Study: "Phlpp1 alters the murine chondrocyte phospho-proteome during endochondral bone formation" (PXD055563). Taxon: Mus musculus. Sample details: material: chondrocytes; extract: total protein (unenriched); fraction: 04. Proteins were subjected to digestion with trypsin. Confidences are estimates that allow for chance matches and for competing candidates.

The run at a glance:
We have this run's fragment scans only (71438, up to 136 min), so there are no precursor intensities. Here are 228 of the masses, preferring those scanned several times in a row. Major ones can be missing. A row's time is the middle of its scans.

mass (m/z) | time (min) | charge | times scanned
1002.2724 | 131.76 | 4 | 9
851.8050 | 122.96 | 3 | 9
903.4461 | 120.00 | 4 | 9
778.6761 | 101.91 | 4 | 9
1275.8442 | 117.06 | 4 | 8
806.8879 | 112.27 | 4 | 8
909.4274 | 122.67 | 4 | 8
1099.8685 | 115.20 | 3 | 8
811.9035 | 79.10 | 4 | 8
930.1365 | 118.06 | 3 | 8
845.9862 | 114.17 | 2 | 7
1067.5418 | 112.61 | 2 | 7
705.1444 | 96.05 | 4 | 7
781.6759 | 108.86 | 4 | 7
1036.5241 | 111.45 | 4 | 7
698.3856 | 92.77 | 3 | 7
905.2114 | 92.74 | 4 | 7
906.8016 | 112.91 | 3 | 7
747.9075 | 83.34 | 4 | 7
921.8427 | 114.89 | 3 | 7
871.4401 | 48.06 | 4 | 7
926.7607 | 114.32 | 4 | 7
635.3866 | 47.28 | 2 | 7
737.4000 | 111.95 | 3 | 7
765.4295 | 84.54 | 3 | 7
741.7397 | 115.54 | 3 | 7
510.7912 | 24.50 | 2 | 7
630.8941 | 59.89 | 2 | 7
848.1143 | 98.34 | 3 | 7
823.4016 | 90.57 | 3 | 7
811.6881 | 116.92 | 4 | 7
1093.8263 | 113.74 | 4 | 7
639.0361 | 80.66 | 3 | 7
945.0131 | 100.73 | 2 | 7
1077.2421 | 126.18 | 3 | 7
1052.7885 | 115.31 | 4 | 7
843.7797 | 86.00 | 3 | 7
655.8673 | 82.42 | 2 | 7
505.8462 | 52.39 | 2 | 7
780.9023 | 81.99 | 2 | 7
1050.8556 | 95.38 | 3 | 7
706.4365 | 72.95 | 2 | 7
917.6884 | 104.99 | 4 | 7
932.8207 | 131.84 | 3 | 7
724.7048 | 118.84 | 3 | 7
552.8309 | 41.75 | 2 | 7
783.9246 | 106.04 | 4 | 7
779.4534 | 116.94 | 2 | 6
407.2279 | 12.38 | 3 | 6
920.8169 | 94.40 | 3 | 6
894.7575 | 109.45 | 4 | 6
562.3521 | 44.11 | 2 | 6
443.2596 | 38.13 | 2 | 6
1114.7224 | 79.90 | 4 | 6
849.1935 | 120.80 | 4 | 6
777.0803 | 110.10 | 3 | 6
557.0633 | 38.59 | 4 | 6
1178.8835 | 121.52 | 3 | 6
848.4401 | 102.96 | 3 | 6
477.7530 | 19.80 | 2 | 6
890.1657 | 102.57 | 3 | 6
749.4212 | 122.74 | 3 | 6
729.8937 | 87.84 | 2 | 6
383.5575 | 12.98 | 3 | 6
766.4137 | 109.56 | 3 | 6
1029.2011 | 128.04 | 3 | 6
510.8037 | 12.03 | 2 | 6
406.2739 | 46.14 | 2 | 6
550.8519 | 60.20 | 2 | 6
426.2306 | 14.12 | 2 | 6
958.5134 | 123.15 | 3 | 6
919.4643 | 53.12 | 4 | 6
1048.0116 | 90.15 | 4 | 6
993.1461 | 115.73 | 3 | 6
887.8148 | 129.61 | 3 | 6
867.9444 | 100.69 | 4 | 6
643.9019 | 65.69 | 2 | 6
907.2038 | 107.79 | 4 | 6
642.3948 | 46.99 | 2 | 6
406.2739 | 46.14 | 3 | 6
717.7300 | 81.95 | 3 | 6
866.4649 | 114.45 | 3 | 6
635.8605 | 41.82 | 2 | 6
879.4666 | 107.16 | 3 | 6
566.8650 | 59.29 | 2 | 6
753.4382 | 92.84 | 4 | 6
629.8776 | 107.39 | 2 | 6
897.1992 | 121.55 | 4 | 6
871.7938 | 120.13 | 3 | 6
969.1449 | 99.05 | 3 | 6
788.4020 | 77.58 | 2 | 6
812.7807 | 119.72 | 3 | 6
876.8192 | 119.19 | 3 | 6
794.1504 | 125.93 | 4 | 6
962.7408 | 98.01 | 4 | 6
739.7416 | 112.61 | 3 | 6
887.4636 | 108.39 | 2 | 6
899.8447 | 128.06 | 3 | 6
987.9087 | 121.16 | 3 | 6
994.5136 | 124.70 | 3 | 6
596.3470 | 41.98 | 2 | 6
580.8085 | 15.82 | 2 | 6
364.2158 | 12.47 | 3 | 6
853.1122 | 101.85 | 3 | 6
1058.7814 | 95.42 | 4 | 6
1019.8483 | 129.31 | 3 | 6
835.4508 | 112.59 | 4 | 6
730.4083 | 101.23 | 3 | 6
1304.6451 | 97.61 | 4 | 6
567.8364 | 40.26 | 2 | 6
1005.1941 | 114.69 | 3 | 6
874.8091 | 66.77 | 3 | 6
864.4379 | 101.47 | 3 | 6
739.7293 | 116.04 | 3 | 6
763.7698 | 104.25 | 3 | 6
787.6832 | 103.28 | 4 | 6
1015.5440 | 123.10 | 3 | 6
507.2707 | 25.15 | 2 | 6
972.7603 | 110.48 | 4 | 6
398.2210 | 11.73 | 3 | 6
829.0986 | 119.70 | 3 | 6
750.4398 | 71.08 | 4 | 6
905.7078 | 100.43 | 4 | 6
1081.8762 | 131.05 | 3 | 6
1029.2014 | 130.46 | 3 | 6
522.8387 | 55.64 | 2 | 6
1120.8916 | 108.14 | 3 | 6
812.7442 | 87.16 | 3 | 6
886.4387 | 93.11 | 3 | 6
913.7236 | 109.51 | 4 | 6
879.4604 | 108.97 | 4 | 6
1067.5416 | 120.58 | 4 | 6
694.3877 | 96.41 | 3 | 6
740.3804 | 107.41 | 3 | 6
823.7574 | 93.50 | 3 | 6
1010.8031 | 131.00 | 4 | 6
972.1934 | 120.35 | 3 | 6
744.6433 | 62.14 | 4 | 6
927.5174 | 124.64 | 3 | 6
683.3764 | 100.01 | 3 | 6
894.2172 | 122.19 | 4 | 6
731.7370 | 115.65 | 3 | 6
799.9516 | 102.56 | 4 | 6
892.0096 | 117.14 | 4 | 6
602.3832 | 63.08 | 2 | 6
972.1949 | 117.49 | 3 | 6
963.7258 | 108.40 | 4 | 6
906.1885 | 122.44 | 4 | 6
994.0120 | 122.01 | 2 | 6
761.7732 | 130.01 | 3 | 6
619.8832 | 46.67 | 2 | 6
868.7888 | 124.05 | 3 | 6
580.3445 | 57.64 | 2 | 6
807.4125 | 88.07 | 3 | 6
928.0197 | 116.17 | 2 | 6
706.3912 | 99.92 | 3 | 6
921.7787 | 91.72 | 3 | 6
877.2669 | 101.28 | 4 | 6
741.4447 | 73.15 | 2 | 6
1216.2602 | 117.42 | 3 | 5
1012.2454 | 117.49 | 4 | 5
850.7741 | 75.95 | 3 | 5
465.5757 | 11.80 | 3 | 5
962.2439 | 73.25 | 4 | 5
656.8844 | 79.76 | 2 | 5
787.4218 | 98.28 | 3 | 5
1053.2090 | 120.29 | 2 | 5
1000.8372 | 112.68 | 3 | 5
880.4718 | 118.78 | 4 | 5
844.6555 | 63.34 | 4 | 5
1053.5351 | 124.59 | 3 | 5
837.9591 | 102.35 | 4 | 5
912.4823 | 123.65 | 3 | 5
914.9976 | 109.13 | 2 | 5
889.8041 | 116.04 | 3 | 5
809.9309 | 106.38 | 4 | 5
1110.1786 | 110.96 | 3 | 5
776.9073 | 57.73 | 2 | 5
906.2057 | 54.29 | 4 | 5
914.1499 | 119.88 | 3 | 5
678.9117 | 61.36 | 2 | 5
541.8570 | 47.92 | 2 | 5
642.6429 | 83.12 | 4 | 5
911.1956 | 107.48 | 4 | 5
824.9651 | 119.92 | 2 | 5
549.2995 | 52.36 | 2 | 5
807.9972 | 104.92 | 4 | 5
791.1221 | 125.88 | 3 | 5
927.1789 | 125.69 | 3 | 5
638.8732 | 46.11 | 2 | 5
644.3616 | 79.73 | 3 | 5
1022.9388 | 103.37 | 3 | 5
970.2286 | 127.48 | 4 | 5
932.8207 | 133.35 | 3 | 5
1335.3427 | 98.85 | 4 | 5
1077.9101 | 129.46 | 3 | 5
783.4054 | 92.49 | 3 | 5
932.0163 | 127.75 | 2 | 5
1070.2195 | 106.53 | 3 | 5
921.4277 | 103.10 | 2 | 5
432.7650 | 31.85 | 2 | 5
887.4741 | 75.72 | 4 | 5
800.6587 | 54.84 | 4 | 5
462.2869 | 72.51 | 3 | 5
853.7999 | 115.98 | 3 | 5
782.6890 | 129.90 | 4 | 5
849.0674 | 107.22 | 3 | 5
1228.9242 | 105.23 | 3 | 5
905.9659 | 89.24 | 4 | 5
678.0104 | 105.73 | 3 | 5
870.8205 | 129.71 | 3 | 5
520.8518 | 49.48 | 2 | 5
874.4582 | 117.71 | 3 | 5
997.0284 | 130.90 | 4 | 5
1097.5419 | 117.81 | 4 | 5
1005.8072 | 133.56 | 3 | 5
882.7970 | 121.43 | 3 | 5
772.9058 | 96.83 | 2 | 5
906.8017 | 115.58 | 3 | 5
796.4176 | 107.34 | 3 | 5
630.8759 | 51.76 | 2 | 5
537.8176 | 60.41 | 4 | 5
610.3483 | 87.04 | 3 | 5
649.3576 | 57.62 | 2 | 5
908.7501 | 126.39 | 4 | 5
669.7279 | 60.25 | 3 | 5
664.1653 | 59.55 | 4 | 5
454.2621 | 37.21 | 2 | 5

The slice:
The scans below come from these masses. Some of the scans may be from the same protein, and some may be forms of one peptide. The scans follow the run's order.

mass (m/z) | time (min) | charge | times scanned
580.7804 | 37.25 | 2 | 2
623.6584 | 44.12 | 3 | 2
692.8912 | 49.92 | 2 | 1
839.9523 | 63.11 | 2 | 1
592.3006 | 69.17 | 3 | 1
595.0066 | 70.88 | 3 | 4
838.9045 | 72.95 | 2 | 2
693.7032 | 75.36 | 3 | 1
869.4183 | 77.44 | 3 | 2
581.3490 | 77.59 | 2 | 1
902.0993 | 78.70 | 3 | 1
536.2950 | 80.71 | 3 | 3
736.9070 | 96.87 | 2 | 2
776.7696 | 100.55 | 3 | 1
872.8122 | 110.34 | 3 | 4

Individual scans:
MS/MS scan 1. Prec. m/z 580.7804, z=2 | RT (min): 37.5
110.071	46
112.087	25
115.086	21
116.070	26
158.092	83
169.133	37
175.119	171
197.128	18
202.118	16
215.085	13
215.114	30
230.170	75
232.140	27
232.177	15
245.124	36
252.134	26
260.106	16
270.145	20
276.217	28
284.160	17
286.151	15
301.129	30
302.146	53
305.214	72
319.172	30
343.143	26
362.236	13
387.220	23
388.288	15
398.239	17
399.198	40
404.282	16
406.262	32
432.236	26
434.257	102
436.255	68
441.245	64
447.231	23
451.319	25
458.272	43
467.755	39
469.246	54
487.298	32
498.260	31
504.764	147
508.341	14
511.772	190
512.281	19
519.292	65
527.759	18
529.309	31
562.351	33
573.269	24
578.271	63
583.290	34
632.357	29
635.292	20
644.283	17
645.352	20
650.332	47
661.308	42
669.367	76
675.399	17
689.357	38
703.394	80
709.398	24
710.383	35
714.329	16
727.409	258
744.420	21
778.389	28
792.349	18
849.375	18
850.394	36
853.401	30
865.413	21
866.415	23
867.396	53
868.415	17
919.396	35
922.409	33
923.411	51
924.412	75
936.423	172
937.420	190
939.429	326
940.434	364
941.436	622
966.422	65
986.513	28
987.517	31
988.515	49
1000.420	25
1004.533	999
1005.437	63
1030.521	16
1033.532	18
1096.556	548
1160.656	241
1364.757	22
Top candidate: (+304.21)-MM(+15.99)MQSGR, 90%
Source protein: ADP/ATP translocase 1 (Slc25a4, P48962) (or a close relative)
Assigned peaks: {"imm(R-NH3)": 112.087, "y1-NH3": 158.092, "y1": 175.119, "y2-NH3": 215.114, "y2": 232.140, "y3-NH3": 302.146, "tag ion": 305.214, "y3": 319.172, "b1": 436.255, "y4": 447.231, "b2-CH4SO": 519.292, "y5": 578.271, "b2": 583.290, "b3-CH4SO": 650.332, "y6-CH4SO": 661.308, "b3": 714.329, "b4-CH4SO": 778.389}

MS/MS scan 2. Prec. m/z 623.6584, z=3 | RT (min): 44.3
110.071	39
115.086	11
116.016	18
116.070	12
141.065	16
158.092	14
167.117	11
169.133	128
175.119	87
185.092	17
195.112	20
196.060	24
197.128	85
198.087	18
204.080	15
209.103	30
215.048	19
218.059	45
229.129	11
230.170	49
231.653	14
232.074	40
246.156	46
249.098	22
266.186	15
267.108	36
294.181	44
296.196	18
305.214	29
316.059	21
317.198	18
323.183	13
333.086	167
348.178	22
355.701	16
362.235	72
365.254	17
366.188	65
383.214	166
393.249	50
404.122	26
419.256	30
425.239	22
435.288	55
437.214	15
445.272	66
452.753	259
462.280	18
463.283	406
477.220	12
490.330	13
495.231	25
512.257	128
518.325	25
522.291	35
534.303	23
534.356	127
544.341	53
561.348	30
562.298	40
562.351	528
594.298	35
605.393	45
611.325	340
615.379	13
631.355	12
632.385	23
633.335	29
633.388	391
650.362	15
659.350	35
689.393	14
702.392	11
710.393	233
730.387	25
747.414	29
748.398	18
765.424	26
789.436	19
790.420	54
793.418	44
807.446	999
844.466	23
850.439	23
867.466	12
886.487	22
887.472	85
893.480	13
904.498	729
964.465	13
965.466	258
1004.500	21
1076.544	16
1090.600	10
Top candidate: (+304.21)-GTVAC(+57.02)GDPPVVEHAR, 99%
Source protein: Aggrecan core protein (Acan, Q61282)
Assigned peaks: {"imm(H)": 110.071, "y1-NH3": 158.092, "int(PP-CO)": 167.117, "int(PV-CO)": 169.133, "y1": 175.119, "int(PP)": 195.112, "int(PV)": 197.128, "int(AC(+57.02)-CO)": 204.080, "int(HA)": 209.103, "int(C(+57.02)G)": 218.059, "y2-NH3": 229.129, "int(AC(+57.02))": 232.074, "y2": 246.156, "int(EH-H2O)": 249.098, "int(EH)": 267.108, "int(PPV)": 294.181, "int(PVV)": 296.196, "tag ion": 305.214, "int(C(+57.02)GD)": 333.086, "y6 2+": 355.701, "b1": 362.235, "y3-NH3": 366.188, "y3": 383.214, "int(PPVV)": 393.249, "int(AC(+57.02)GD)": 404.122, "int(PVVE)": 425.239, "a2": 435.288, "int(VEHA)": 437.214, "b2-H2O": 445.272, "y8 2+": 452.753, "b2": 463.283, "y4-NH3": 495.231, "y4": 512.257, "int(PPVVE)": 522.291, "a3": 534.356, "b3-H2O": 544.341, "int(PVVEH)": 562.298, "b3": 562.351, "y5-NH3": 594.298, "a4": 605.393, "y5": 611.325, "b4-H2O": 615.379, "int(PVVEHA)": 633.335, "b4": 633.388, "int(PPVVEH)": 659.350, "y6": 710.393, "a5": 765.424, "y7-H2O": 789.436, "y7-NH3": 790.420, "b5": 793.418, "y7": 807.446, "b6": 850.439, "y8-H2O": 886.487, "y8-NH3": 887.472, "y8": 904.498, "b7": 965.466, "y10": 1076.544}

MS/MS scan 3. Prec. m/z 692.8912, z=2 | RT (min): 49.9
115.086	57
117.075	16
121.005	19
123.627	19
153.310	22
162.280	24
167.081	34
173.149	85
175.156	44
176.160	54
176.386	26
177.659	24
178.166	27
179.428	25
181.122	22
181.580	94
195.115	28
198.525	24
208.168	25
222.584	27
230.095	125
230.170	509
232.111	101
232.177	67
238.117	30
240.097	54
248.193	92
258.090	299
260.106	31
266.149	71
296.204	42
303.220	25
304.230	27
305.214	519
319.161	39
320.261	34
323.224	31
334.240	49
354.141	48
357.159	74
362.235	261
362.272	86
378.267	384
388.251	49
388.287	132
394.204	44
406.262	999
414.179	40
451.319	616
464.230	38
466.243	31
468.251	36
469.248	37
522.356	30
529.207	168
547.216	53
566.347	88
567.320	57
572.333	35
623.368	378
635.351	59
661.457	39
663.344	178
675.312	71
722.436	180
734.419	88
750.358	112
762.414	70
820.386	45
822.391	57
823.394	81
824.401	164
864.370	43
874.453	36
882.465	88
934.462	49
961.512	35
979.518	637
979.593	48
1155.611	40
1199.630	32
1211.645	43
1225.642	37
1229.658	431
Top candidate: (+304.21)-TPC(+57.02)VGDK(+304.21), 99%
Source protein: Aggrecan core protein (Acan, Q61282)
Assigned peaks: {"int(PC(+57.02)-CO)": 230.095, "int(C(+57.02)V-CO)": 232.111, "int(PC(+57.02))": 258.090, "int(C(+57.02)V)": 260.106, "tag ion": 305.214, "int(PC(+57.02)V)": 357.159, "a1": 378.267, "b1": 406.262, "int(PC(+57.02)VG)": 414.179, "y1": 451.319, "int(PC(+57.02)VGD)": 529.207, "y2": 566.347, "y3": 623.368, "a3": 635.351, "b3": 663.344, "y4": 722.436, "a4": 734.419, "b4": 762.414, "y5": 882.465, "b6": 934.462, "y6-H2O": 961.512, "y6": 979.518}

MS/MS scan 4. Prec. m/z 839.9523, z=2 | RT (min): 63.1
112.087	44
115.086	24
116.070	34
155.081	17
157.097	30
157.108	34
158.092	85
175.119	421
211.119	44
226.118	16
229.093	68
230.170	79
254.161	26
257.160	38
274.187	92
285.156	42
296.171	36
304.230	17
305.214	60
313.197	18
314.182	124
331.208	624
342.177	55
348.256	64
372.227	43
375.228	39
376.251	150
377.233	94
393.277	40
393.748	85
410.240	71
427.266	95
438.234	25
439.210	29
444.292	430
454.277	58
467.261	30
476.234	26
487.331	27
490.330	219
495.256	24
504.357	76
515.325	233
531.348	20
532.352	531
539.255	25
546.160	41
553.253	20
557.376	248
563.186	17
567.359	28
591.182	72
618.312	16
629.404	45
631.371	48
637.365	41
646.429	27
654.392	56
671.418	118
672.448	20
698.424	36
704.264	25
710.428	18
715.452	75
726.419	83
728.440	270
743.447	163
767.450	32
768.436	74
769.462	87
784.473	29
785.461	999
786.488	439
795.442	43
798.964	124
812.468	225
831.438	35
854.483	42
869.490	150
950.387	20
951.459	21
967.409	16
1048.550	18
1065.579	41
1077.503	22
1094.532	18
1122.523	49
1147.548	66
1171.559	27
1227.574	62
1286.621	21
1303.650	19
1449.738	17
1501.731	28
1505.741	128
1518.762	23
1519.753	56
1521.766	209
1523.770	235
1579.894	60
Top candidate: (+304.21)-ARPNC(+47.98)GGNLLGVR, 90%
Source protein: Aggrecan core protein (Acan, Q61282)
Assigned peaks: {"imm(R-NH3)": 112.087, "int(GV)": 157.097, "y1-H2O": 157.108, "y1-NH3": 158.092, "y1": 175.119, "int(GGN)": 229.093, "int(RP)": 254.161, "y2-NH3": 257.160, "y2": 274.187, "int(GNL)": 285.156, "tag ion": 305.214, "y3-H2O": 313.197, "y3-NH3": 314.182, "y3": 331.208, "int(GGNL)": 342.177, "a1": 348.256, "b1": 376.251, "y4-NH3": 427.266, "y4": 444.292, "b6 2+": 476.234, "a2": 504.357, "b2-NH3": 515.325, "b2": 532.352, "b8-NH3 2+": 553.253, "y5": 557.376, "int(PNC(+47.98)GGN)": 591.182, "b9 2+": 618.312, "b3": 629.404, "y6-NH3": 654.392, "y6": 671.418, "a4": 715.452, "b4-NH3": 726.419, "y7": 728.440, "b4": 743.447, "y8-NH3": 768.436, "y8": 785.461, "precursor-NH3 2+": 831.438, "b6": 951.459, "a8": 1094.532, "b8": 1122.523, "y11": 1147.548, "y12-NH3": 1286.621, "y12": 1303.650}

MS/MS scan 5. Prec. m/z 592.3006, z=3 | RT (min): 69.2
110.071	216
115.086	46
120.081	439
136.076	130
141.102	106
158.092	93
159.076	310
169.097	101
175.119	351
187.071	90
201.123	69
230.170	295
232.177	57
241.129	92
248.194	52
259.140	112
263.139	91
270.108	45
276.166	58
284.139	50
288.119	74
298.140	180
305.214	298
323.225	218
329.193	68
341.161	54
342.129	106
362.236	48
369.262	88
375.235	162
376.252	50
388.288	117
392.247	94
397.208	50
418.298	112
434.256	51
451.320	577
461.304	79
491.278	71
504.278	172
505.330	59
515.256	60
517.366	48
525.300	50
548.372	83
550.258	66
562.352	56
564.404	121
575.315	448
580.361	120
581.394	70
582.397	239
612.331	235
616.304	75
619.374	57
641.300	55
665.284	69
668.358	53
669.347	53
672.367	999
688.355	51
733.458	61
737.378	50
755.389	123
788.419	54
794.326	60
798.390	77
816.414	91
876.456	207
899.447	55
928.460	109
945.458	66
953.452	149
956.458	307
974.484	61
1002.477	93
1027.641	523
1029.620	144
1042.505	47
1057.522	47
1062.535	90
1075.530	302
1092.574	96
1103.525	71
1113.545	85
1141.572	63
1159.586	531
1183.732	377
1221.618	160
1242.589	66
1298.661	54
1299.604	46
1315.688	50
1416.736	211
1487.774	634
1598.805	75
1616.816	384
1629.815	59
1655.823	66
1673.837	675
Top candidate: TGEATRPWGFPAEVTR, 99%
Source protein: Aggrecan core protein (Acan, Q61282)
Assigned peaks: {"imm(F)": 120.081, "int(PA-CO)": 141.102, "y1-NH3": 158.092, "b2": 159.076, "int(PA)": 169.097, "y1": 175.119, "int(GE)": 187.071, "int(VT)": 201.123, "y2-NH3": 259.140, "b3-H2O": 270.108, "y2": 276.166, "int(PW)": 284.139, "b3": 288.119, "int(PAE)": 298.140, "int(ATR)": 329.193, "int(PWG)": 341.161, "y3": 375.235, "int(PAEV)": 397.208, "y4": 504.278, "y5": 575.315, "b6": 616.304, "y6": 672.367, "y8": 876.456, "a9": 928.460, "b9": 956.458, "y9": 1062.535, "a10": 1075.530, "b10": 1103.525, "y10-H2O": 1141.572, "y10": 1159.586, "y11-NH3": 1298.661, "y11": 1315.688, "y12": 1416.736, "y13": 1487.774, "y14-H2O": 1598.805, "y14": 1616.816, "y15-H2O": 1655.823, "y15": 1673.837}

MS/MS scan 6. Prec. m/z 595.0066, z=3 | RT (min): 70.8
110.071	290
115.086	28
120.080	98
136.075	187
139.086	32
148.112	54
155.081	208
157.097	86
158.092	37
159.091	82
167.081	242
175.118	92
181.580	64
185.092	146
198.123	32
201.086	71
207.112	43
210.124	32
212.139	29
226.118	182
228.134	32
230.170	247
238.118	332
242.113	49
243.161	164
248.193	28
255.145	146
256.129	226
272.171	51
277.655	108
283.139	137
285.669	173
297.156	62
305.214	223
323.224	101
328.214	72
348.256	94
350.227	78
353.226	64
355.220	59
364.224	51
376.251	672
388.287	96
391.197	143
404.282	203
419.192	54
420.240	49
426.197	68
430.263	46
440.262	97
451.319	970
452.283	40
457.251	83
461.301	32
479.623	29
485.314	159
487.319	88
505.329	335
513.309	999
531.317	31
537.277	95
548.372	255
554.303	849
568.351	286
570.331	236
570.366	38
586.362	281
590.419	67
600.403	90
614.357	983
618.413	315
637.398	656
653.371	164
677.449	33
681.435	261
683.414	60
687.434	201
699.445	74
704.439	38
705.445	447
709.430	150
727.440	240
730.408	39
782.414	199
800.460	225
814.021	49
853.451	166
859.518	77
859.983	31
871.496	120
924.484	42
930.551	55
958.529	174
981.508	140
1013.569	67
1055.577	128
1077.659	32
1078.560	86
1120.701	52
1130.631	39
Top candidate: (+304.21)-VTISPGAAEVPGQPR, 99%
Source protein: Aggrecan core protein (Acan, Q61282)
Assigned peaks: {"y1-NH3": 158.092, "y1": 175.118, "int(PGA)": 226.118, "int(SPG)": 242.113, "y2-NH3": 255.145, "y2": 272.171, "y5 2+": 277.655, "int(PGQ)": 283.139, "int(PGAA)": 297.156, "tag ion": 305.214, "b1": 404.282, "int(PGAAE)": 426.197, "y4": 457.251, "b2-H2O": 487.319, "b2": 505.329, "y5-NH3": 537.277, "y5": 554.303, "a3": 590.419, "b3-H2O": 600.403, "b3": 618.413, "y6": 653.371, "a4": 677.449, "b4-H2O": 687.434, "b4": 705.445, "y7": 782.414, "y8": 853.451, "b6": 859.518, "y9": 924.484, "b7": 930.551, "y10": 981.508, "y11": 1078.560, "b9": 1130.631}

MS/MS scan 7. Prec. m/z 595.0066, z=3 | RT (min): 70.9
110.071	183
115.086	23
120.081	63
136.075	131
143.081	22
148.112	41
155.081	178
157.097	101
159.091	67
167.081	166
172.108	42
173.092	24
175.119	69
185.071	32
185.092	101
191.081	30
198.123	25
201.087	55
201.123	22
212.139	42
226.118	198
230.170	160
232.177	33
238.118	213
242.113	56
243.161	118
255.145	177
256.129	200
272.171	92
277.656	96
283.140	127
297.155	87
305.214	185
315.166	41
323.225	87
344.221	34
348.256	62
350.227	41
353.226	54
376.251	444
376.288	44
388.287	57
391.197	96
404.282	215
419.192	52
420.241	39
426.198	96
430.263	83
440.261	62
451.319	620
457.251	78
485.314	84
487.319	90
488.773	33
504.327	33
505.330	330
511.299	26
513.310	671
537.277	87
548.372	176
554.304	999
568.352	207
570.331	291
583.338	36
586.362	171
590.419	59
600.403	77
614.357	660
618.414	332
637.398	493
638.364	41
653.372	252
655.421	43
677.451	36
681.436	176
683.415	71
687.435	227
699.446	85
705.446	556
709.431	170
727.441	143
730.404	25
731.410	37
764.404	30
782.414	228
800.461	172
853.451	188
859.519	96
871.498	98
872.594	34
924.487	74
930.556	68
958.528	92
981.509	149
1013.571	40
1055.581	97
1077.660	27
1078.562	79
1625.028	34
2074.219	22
The same precursor as scan 6 and at about the same time. The peaks in common include that scan's y5, y5 2+, y6, y7, y8, y9, y10 and y11.
Top candidate: (+304.21)-VTISPGAAEVPGQPR, 99%
Source protein: Aggrecan core protein (Acan, Q61282)
Assigned peaks: {"y1": 175.119, "int(PGA)": 226.118, "int(SPG)": 242.113, "y2-NH3": 255.145, "y2": 272.171, "y5 2+": 277.656, "int(PGQ)": 283.140, "int(PGAA)": 297.155, "tag ion": 305.214, "a1": 376.288, "b1": 404.282, "int(PGAAE)": 426.198, "y4": 457.251, "b2-H2O": 487.319, "b2": 505.330, "y5-NH3": 537.277, "y5": 554.304, "a3": 590.419, "b3-H2O": 600.403, "b3": 618.414, "y6": 653.372, "a4": 677.451, "b4-H2O": 687.435, "b4": 705.446, "y7-H2O": 764.404, "y7": 782.414, "y8": 853.451, "b6": 859.519, "y9": 924.487, "b7": 930.556, "y10": 981.509, "y11": 1078.562}

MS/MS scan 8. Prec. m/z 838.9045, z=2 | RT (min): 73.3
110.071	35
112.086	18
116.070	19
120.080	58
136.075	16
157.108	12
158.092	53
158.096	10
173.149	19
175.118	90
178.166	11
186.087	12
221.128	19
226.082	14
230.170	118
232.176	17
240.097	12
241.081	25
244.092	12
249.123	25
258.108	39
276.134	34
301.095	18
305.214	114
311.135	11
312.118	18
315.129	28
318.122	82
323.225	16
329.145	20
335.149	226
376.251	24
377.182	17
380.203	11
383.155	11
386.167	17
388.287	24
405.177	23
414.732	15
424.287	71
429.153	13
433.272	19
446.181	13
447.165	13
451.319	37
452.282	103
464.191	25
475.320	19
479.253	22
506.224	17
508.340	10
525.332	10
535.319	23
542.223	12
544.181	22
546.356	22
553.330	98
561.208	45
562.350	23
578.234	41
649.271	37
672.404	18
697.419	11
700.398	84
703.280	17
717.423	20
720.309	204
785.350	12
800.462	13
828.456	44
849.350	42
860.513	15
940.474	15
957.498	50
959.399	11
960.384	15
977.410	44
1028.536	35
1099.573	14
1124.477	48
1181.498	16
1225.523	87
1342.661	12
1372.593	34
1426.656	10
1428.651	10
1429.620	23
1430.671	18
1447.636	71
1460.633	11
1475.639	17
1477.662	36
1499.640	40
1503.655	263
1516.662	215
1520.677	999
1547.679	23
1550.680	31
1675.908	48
Top candidate: (+304.21)-FTFQEAANEC(+57.02)R, 99%
Source protein: Aggrecan core protein (Acan, Q61282)
Assigned peaks: {"imm(R-NH3)": 112.086, "imm(F)": 120.080, "y1-H2O": 157.108, "y1-NH3": 158.092, "y1": 175.118, "tag ion": 305.214, "int(QEA-H2O)": 311.135, "int(ANE)": 315.129, "y2-NH3": 318.122, "int(QEA)": 329.145, "y2": 335.149, "int(TFQ)": 377.182, "int(EAAN)": 386.167, "int(FQE)": 405.177, "a1": 424.287, "y3-H2O": 446.181, "y3-NH3": 447.165, "b1": 452.282, "y3": 464.191, "int(TFQE)": 506.224, "a2": 525.332, "b2-H2O": 535.319, "b2": 553.330, "y4-NH3": 561.208, "y4": 578.234, "y5": 649.271, "a3": 672.404, "b3": 700.398, "y6-NH3": 703.280, "y6": 720.309, "a4": 800.462, "b4": 828.456, "y7": 849.350, "b5-NH3": 940.474, "b5": 957.498, "y8-H2O": 959.399, "y8-NH3": 960.384, "y8": 977.410, "b6": 1028.536, "b7": 1099.573, "y9": 1124.477, "y10": 1225.523, "b9": 1342.661}

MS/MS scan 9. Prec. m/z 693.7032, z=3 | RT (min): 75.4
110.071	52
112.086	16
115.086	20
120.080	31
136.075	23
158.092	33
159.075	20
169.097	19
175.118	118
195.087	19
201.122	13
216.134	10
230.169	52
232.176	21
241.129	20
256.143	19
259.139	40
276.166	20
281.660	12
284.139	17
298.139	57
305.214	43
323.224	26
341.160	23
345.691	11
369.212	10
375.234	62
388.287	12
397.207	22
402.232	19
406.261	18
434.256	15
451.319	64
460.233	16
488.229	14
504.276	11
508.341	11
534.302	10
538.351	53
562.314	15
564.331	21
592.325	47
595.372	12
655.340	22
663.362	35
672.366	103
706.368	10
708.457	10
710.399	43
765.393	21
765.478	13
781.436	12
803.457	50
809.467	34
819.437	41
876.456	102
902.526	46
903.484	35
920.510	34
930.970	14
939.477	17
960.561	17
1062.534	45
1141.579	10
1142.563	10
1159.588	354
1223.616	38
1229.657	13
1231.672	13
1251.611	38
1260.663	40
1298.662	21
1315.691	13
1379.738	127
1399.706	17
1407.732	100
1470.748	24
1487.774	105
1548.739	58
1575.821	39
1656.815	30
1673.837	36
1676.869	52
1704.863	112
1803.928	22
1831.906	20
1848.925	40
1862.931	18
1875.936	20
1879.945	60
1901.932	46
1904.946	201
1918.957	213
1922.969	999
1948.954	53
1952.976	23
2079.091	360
Compared with scan 5, this peptide measures about 304.21 Da heavier. The peaks in common include scan 5's y4, y6, y8, y9, y10, y11, y13 and y15. Moved by the same mass: that scan's b3 to 592.325, b6 to 920.510, b9 to 1260.663, b10 to 1407.732.
Top candidate: (+304.21)-TGEATRPWGFPAEVTR, 99%
Source protein: Aggrecan core protein (Acan, Q61282)
Assigned peaks: {"imm(R-NH3)": 112.086, "imm(F)": 120.080, "y1-NH3": 158.092, "y1": 175.118, "y2-NH3": 259.139, "y2": 276.166, "int(PAE)": 298.139, "tag ion": 305.214, "int(PWG)": 341.160, "y3": 375.234, "int(PAEV)": 397.207, "b1": 406.261, "int(PWGF)": 488.229, "y4": 504.276, "a3": 564.331, "b3": 592.325, "y6-NH3": 655.340, "b4": 663.362, "y6": 672.366, "y7": 819.437, "y8": 876.456, "b6-NH3": 903.484, "b6": 920.510, "y9": 1062.534, "y10-H2O": 1141.579, "y10-NH3": 1142.563, "y10": 1159.588, "b9": 1260.663, "y11-NH3": 1298.662, "y11": 1315.691, "a10": 1379.738, "y12-NH3": 1399.706, "b10": 1407.732, "y13-NH3": 1470.748, "y13": 1487.774, "b12": 1575.821, "y15-NH3": 1656.815, "y15": 1673.837, "a13": 1676.869, "b13": 1704.863, "b14": 1803.928, "precursor": 2079.091}

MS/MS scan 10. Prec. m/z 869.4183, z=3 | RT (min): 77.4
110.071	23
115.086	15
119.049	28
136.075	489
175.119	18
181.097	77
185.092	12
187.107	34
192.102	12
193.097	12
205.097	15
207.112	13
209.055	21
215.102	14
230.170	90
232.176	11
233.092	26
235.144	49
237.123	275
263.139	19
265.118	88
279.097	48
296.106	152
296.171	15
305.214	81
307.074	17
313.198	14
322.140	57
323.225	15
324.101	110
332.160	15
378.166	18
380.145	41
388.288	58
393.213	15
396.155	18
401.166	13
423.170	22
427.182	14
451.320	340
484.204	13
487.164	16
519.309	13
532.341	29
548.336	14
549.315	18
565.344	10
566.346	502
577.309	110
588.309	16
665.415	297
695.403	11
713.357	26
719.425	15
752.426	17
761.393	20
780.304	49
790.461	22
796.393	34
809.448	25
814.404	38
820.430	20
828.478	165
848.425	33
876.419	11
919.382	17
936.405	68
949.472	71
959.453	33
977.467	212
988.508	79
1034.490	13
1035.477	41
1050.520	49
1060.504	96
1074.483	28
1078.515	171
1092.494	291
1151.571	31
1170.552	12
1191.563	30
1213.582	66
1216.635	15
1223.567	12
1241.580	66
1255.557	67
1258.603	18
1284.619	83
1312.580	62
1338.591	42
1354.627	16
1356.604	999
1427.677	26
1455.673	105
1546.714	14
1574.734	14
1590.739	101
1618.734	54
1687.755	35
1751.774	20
Top candidate: TYGVRPSSETYDVYC(+57.02)YVDK(+304.21), 99%
Source protein: Aggrecan core protein (Acan, Q61282)
Assigned peaks: {"imm(Y)": 136.075, "int(PS)": 185.092, "int(DV-CO)": 187.107, "int(DV)": 215.102, "int(VY-CO)": 235.144, "a2": 237.123, "int(VY)": 263.139, "b2": 265.118, "int(YD)": 279.097, "int(YC(+57.02)-CO)": 296.106, "tag ion": 305.214, "int(GVR)": 313.198, "b3": 322.140, "int(YC(+57.02))": 324.101, "int(YDV)": 378.166, "int(TYD)": 380.145, "int(PSSE)": 401.166, "int(VYC(+57.02))": 423.170, "y1": 451.320, "int(YC(+57.02)Y)": 487.164, "y2-H2O": 548.336, "y2-NH3": 549.315, "y2": 566.346, "b5": 577.309, "y3": 665.415, "b7": 761.393, "a8": 820.430, "y4": 828.478, "b8": 848.425, "a9": 949.472, "b9-H2O": 959.453, "b9": 977.467, "y5": 988.508, "a10": 1050.520, "b10-H2O": 1060.504, "b10": 1078.515, "y6": 1151.571, "a11": 1213.582, "b11-H2O": 1223.567, "b11": 1241.580, "b12-H2O": 1338.591, "b12": 1356.604, "a13": 1427.677, "b13": 1455.673, "a14": 1590.739, "b14": 1618.734}

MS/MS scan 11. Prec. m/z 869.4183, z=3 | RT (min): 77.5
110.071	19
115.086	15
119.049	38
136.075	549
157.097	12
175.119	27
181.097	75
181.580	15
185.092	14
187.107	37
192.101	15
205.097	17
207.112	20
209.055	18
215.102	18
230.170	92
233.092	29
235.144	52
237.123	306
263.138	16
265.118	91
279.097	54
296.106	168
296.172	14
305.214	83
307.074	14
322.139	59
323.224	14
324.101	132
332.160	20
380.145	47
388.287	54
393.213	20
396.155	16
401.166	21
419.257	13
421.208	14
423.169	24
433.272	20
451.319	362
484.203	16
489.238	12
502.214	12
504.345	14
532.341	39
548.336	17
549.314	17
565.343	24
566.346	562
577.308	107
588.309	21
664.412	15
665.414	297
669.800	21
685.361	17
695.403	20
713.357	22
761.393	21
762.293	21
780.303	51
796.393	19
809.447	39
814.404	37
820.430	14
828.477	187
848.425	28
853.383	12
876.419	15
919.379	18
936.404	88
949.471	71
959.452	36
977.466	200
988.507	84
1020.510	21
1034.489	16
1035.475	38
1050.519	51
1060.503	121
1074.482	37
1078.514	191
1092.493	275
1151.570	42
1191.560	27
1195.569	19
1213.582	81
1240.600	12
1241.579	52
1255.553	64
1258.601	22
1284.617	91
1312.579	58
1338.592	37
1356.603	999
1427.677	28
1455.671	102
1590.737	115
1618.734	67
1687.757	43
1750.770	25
The same precursor as scan 10 and at about the same time. The peaks in common include scan 10's b13, b14, y1, y2, y3, y4, y5 and y6.
Top candidate: TYGVRPSSETYDVYC(+57.02)YVDK(+304.21), 99%
Source protein: Aggrecan core protein (Acan, Q61282)
Assigned peaks: {"imm(Y)": 136.075, "int(GV)": 157.097, "int(PS)": 185.092, "int(DV-CO)": 187.107, "int(DV)": 215.102, "int(VY-CO)": 235.144, "a2": 237.123, "int(VY)": 263.138, "b2": 265.118, "int(YD)": 279.097, "int(YC(+57.02)-CO)": 296.106, "tag ion": 305.214, "b3": 322.139, "int(YC(+57.02))": 324.101, "int(TYD)": 380.145, "a4": 393.213, "int(PSSE)": 401.166, "b4": 421.208, "int(VYC(+57.02))": 423.169, "y1": 451.319, "b9 2+": 489.238, "int(PSSET)": 502.214, "y2-H2O": 548.336, "y2-NH3": 549.314, "y2": 566.346, "b5": 577.308, "y3": 665.414, "b12-H2O 2+": 669.800, "b7": 761.393, "a8": 820.430, "y4": 828.477, "b8": 848.425, "a9": 949.471, "b9-H2O": 959.452, "b9": 977.466, "y5": 988.507, "a10": 1050.519, "b10-H2O": 1060.503, "b10": 1078.514, "y6": 1151.570, "a11": 1213.582, "b11": 1241.579, "b12-H2O": 1338.592, "b12": 1356.603, "a13": 1427.677, "b13": 1455.671, "a14": 1590.737, "b14": 1618.734}

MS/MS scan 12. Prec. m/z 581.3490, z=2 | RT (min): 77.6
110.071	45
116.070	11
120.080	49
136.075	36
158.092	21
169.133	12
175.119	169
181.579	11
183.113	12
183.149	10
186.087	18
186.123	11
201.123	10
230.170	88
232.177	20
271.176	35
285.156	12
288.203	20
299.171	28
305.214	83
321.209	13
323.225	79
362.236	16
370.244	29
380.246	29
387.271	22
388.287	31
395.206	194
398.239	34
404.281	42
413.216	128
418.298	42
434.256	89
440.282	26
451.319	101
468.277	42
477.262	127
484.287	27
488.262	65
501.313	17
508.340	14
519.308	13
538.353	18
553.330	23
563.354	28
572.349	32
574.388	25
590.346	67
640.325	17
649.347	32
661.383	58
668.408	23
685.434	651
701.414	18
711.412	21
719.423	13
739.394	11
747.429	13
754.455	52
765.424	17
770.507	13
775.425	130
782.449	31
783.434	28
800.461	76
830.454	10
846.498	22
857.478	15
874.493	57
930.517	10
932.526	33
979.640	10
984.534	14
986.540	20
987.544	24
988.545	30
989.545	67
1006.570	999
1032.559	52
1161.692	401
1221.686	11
Top candidate: (+304.21)-GN(+0.98)LANVIR, 99%
Source protein: ADP/ATP translocase 1 (Slc25a4, P48962) (or a close relative)
Assigned peaks: {"y1-NH3": 158.092, "y1": 175.119, "y2-NH3": 271.176, "int(ANV)": 285.156, "y2": 288.203, "int(LAN)": 299.171, "tag ion": 305.214, "b1": 362.236, "y3-NH3": 370.244, "y3": 387.271, "int(LANV)": 398.239, "b2": 477.262, "y4-NH3": 484.287, "y4": 501.313, "y5": 572.349, "b3": 590.346, "b4": 661.383, "y6-NH3": 668.408, "y6": 685.434, "a5": 747.429, "b5": 775.425, "y7-NH3": 783.434, "y7": 800.461, "a6": 846.498, "b6": 874.493, "precursor": 1161.692}

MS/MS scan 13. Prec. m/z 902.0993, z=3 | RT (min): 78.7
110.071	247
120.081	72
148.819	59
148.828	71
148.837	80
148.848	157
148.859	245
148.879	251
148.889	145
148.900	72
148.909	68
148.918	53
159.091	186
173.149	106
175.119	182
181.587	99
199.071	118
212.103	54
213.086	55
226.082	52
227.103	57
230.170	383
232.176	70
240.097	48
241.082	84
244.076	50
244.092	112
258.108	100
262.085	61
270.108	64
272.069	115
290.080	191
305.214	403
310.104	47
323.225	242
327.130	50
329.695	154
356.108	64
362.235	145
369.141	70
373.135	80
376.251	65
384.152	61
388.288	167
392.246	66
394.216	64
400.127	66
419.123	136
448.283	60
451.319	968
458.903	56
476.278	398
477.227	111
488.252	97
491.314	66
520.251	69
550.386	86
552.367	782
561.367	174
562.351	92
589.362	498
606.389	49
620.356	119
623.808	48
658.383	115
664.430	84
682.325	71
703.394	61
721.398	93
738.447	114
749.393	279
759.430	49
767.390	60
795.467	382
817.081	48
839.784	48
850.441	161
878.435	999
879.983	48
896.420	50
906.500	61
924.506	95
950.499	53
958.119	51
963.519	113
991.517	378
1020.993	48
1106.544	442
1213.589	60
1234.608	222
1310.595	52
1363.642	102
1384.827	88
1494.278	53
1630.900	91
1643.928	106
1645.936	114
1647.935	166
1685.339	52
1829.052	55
Top candidate: (+304.21)-GNLC(+57.02)EIDQEQC(+57.02)EEGWTK(+304.21), 99%
Source protein: a variant or close relative of Aggrecan core protein (Acan, Q61282)
Assigned peaks: {"imm(W)": 159.091, "int(QE-H2O)": 240.097, "int(DQ)": 244.092, "int(QE)": 258.108, "int(C(+57.02)E-CO)": 262.085, "int(C(+57.02)E-H2O)": 272.069, "int(C(+57.02)E)": 290.080, "tag ion": 305.214, "b1": 362.235, "int(DQE)": 373.135, "int(C(+57.02)EE)": 419.123, "a2": 448.283, "y1": 451.319, "b2": 476.278, "y2": 552.367, "a3": 561.367, "b3": 589.362, "a4": 721.398, "y3": 738.447, "b4": 749.393, "y4": 795.467, "a5": 850.441, "b5": 878.435, "precursor-NH3 3+": 896.420, "y5-H2O": 906.500, "y5": 924.506, "a6": 963.519, "b6": 991.517, "b7": 1106.544, "y7": 1213.589, "b8": 1234.608, "b9": 1363.642}

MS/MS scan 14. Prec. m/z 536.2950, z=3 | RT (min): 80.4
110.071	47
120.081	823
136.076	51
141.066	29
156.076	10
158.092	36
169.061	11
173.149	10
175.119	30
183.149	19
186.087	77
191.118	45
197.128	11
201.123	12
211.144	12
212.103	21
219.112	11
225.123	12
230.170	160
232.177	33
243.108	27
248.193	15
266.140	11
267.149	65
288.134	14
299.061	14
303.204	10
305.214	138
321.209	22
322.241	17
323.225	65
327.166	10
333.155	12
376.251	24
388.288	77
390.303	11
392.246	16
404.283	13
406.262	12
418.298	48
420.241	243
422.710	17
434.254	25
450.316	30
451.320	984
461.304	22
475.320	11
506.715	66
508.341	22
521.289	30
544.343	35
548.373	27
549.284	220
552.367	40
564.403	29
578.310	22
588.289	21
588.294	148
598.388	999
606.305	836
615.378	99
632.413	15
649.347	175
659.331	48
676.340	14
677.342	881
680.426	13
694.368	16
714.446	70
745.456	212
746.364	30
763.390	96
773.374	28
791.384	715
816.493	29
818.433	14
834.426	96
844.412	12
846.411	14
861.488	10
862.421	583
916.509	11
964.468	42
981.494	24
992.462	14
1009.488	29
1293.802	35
Top candidate: (+304.21)-DEGANAFFK(+304.21), 99%
Source protein: ADP/ATP translocase 1 (Slc25a4, P48962)
Assigned peaks: {"imm(F)": 120.081, "int(AN-CO)": 158.092, "int(AN)": 186.087, "int(AF-CO)": 191.118, "int(AF)": 219.112, "int(GAN)": 243.108, "tag ion": 305.214, "int(NAF)": 333.155, "a1": 392.246, "b1": 420.241, "y1": 451.320, "a2": 521.289, "b2": 549.284, "a3": 578.310, "b3-H2O": 588.294, "y2": 598.388, "b3": 606.305, "a4": 649.347, "b4-H2O": 659.331, "b4": 677.342, "y3": 745.456, "a5": 763.390, "b5-H2O": 773.374, "b5": 791.384, "y4": 816.493, "a6": 834.426, "b6-H2O": 844.412, "b6": 862.421, "a7": 981.494, "b7-NH3": 992.462, "b7": 1009.488}

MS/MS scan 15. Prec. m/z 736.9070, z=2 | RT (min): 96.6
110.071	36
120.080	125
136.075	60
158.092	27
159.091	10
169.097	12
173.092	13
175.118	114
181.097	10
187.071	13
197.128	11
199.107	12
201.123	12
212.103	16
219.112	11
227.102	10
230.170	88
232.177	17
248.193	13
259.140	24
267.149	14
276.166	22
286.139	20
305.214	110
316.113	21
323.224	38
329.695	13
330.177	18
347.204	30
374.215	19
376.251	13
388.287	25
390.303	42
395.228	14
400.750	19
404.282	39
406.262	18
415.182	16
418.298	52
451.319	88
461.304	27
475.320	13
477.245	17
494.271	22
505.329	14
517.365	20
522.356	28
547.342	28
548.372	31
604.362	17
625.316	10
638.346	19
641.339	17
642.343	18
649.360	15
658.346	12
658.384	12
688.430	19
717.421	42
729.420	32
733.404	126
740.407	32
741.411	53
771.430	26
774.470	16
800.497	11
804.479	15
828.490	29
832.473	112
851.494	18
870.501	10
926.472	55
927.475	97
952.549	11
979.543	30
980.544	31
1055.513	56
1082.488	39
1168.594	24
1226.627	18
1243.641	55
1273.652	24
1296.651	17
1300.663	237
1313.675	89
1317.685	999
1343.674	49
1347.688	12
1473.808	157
Top candidate: (+304.21)-LEGEVFFATR, 99%
Source protein: Aggrecan core protein (Acan, Q61282)
Assigned peaks: {"imm(F)": 120.080, "y1-NH3": 158.092, "y1": 175.118, "y2-NH3": 259.140, "y2": 276.166, "int(GEV)": 286.139, "tag ion": 305.214, "int(EGE)": 316.113, "y3-NH3": 330.177, "y3": 347.204, "a1": 390.303, "int(EGEV)": 415.182, "b1": 418.298, "y4-NH3": 477.245, "y4": 494.271, "b2": 547.342, "b3": 604.362, "y5": 641.339, "b4": 733.404, "y6": 740.407, "a5": 804.479, "b5": 832.473, "y8": 926.472, "b6": 979.543, "b6 13C": 980.544, "y9": 1055.513}

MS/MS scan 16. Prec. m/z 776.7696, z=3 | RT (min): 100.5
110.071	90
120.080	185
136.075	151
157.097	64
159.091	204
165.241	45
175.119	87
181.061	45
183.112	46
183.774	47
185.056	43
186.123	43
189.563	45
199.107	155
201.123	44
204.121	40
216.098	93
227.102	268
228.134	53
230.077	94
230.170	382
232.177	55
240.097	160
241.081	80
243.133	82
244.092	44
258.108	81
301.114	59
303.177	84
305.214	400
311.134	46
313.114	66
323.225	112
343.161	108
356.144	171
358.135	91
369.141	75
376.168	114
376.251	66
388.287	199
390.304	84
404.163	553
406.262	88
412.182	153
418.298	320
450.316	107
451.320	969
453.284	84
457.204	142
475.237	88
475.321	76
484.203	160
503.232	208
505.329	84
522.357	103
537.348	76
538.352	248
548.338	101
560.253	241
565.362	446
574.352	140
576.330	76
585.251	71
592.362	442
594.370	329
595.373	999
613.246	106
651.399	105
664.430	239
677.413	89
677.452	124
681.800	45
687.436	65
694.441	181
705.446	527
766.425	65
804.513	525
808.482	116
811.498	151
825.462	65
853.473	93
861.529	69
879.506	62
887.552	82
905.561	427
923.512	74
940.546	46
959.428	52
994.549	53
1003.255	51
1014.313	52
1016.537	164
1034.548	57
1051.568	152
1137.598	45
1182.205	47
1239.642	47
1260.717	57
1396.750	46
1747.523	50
Top candidate: (+304.21)-LSSIVTPEEQEFVNK(+304.21), 99%
Source protein: Aggrecan core protein (Acan, Q61282)
Assigned peaks: {"imm(F)": 120.080, "tag ion": 305.214, "int(PEE)": 356.144, "a1": 390.304, "b1": 418.298, "y1": 451.320, "int(PEEQ)": 484.203, "b2": 505.329, "y2-NH3": 548.338, "y2": 565.362, "b3-H2O": 574.352, "b3": 592.362, "int(PEEQE)": 613.246, "y3": 664.430, "a4": 677.452, "b4-H2O": 687.436, "b4": 705.446, "b5": 804.513, "y4": 811.498, "b6-H2O": 887.552, "b6": 905.561, "y5-NH3": 923.512, "y5": 940.546, "y6-NH3": 1051.568}

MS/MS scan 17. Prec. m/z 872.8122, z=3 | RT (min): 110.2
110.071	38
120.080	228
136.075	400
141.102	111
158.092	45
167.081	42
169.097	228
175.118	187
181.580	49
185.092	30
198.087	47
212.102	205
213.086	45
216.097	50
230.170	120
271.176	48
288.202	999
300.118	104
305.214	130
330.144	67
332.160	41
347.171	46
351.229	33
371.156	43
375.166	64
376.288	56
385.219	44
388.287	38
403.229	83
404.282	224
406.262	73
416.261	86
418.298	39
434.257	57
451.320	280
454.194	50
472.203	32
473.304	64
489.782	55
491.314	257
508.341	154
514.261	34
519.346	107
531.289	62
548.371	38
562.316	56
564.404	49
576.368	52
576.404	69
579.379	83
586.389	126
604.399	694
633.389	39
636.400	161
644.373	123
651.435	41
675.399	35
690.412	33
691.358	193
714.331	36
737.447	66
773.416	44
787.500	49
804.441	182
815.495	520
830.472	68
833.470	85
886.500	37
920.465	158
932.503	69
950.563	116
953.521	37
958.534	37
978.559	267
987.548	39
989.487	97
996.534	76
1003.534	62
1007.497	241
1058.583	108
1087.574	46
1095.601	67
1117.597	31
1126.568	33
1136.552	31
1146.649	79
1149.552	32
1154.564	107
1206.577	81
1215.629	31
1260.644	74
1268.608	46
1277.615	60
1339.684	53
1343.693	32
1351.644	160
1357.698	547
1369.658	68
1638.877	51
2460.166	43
Top candidate: (+304.21)-VSLPNYPAIPSDATLEIQN(+0.98)LR, 99%
Source protein: Aggrecan core protein (Acan, Q61282)
Assigned peaks: {"imm(Y)": 136.075, "int(PA-CO)": 141.102, "y1-NH3": 158.092, "int(PS-H2O)": 167.081, "int(PA)": 169.097, "y1": 175.118, "int(PS)": 185.092, "int(PN)": 212.102, "y2-NH3": 271.176, "y2": 288.202, "int(PSD)": 300.118, "tag ion": 305.214, "int(YPA)": 332.160, "int(PSDA)": 371.156, "int(PNY)": 375.166, "a1": 376.288, "y3-H2O": 385.219, "y3": 403.229, "b1": 404.282, "int(PSDAT)": 472.203, "b2-H2O": 473.304, "b2": 491.314, "y4-NH3": 514.261, "y4": 531.289, "a3": 576.404, "b3-H2O": 586.389, "b3": 604.399, "y5": 644.373, "y6": 773.416, "a5": 787.500, "b5": 815.495, "y7": 886.500, "a6": 950.563, "b6": 978.559, "y8": 987.548, "y9": 1058.583, "b8": 1146.649, "y11": 1260.644, "y12-H2O": 1339.684, "y12": 1357.698, "y15": 1638.877}

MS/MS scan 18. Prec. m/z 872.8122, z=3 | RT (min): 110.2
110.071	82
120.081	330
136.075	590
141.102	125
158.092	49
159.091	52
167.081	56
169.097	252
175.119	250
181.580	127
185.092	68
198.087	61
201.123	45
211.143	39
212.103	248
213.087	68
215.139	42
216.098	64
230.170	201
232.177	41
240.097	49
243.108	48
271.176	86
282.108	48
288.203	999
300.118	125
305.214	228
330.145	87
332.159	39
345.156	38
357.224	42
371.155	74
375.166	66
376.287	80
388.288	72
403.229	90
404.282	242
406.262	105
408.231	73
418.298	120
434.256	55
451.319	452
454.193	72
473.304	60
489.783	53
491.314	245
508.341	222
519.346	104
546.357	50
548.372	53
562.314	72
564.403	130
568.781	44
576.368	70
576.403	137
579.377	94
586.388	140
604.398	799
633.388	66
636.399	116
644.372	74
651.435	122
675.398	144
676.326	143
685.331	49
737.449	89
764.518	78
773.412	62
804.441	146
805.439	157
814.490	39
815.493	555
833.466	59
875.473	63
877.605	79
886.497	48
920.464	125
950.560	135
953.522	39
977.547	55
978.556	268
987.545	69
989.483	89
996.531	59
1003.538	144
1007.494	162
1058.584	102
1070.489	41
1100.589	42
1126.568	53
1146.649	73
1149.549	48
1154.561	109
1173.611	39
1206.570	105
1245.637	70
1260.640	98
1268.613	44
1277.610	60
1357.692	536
Same precursor as scan 17 and at about the same time. Recurring here: that scan's y3, y5, y6, y7, y8, y9, y11 and y12.
Top candidate: (+304.21)-VSLPNYPAIPSDATLEIQN(+0.98)LR, 99%
Source protein: Aggrecan core protein (Acan, Q61282)
Assigned peaks: {"imm(Y)": 136.075, "int(PA-CO)": 141.102, "y1-NH3": 158.092, "int(PS-H2O)": 167.081, "int(PA)": 169.097, "y1": 175.119, "int(PS)": 185.092, "int(SL)": 201.123, "int(LP)": 211.143, "int(PN)": 212.103, "int(TL)": 215.139, "y2-NH3": 271.176, "int(PSD-H2O)": 282.108, "y2": 288.203, "int(PSD)": 300.118, "tag ion": 305.214, "int(YPA)": 332.159, "int(PSDA)": 371.155, "int(PNY)": 375.166, "a1": 376.287, "y3": 403.229, "b1": 404.282, "b2-H2O": 473.304, "b2": 491.314, "a3": 576.403, "b3-H2O": 586.388, "b3": 604.398, "y5": 644.372, "y6": 773.412, "b5": 815.493, "y7": 886.497, "a6": 950.560, "b6": 978.556, "y8": 987.545, "y9": 1058.584, "b8": 1146.649, "y10": 1173.611, "y11": 1260.640, "y12": 1357.692}

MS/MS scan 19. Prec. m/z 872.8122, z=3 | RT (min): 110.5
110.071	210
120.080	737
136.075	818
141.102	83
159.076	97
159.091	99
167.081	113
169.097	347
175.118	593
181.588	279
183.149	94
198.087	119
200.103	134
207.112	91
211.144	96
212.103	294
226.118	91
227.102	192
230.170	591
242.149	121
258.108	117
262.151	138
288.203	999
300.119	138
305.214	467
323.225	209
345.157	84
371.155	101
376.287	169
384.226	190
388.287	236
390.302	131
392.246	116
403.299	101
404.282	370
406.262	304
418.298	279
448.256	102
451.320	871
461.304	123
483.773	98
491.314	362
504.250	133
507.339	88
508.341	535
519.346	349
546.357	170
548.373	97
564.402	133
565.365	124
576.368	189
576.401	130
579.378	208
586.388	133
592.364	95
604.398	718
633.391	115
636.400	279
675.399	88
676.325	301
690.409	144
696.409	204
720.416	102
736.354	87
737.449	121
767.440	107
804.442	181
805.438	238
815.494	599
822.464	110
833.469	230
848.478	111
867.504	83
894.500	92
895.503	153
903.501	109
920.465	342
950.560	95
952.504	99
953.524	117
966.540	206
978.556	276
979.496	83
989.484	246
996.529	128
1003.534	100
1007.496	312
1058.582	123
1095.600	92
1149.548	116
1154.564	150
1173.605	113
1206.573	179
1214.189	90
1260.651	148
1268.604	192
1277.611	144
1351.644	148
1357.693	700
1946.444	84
The same precursor as scan 17 and at about the same time. Shared peaks include that scan's b3, b5, b6, y1, y2, y9, y11 and y12.
Top candidate: (+304.21)-VSLPNYPAIPSDATLEIQN(+0.98)LR, 98%
Source protein: Aggrecan core protein (Acan, Q61282)
Assigned peaks: {"imm(Y)": 136.075, "y1": 175.118, "y2": 288.203, "int(PSD)": 300.119, "tag ion": 305.214, "int(PSDA)": 371.155, "a1": 376.287, "b1": 404.282, "b2": 491.314, "a3": 576.401, "b3-H2O": 586.388, "b3": 604.398, "b5": 815.494, "a6": 950.560, "b6": 978.556, "y9": 1058.582, "y10": 1173.605, "y11": 1260.651, "y12": 1357.693}

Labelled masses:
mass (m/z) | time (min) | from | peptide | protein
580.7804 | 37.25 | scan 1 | (+304.21)-MM(+15.99)MQSGR | Slc25a4 (or a close relative)
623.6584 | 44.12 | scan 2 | (+304.21)-GTVAC(+57.02)GDPPVVEHAR | Acan
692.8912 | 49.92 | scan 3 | (+304.21)-TPC(+57.02)VGDK(+304.21) | Acan
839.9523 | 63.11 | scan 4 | (+304.21)-ARPNC(+47.98)GGNLLGVR | Acan
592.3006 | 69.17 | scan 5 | TGEATRPWGFPAEVTR | Acan
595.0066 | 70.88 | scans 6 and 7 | (+304.21)-VTISPGAAEVPGQPR | Acan
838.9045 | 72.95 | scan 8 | (+304.21)-FTFQEAANEC(+57.02)R | Acan
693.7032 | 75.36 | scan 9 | (+304.21)-TGEATRPWGFPAEVTR | Acan
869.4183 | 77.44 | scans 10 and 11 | TYGVRPSSETYDVYC(+57.02)YVDK(+304.21) | Acan
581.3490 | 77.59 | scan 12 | (+304.21)-GN(+0.98)LANVIR | Slc25a4 (or a close relative)
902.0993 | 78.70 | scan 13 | (+304.21)-GNLC(+57.02)EIDQEQC(+57.02)EEGWTK(+304.21) | a variant or close relative of Acan
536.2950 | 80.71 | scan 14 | (+304.21)-DEGANAFFK(+304.21) | Slc25a4
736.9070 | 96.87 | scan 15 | (+304.21)-LEGEVFFATR | Acan
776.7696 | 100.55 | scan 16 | (+304.21)-LSSIVTPEEQEFVNK(+304.21) | Acan
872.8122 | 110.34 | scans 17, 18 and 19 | (+304.21)-VSLPNYPAIPSDATLEIQN(+0.98)LR | Acan

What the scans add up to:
- Scans 1, 12 and 14: 3 peptides of ADP/ATP translocase 1 (Slc25a4, P48962). These scans cover residues 73-80, 238-244 and 264-272 of its 298 residues. 2 of the peptides could also come from a close relative.
- Scans 2, 3, 4, 5, 6, 7, 8, 9, 10, 11, 13, 15, 16, 17, 18 and 19: 11 peptides of Aggrecan core protein (Acan, Q61282) or of its close relatives.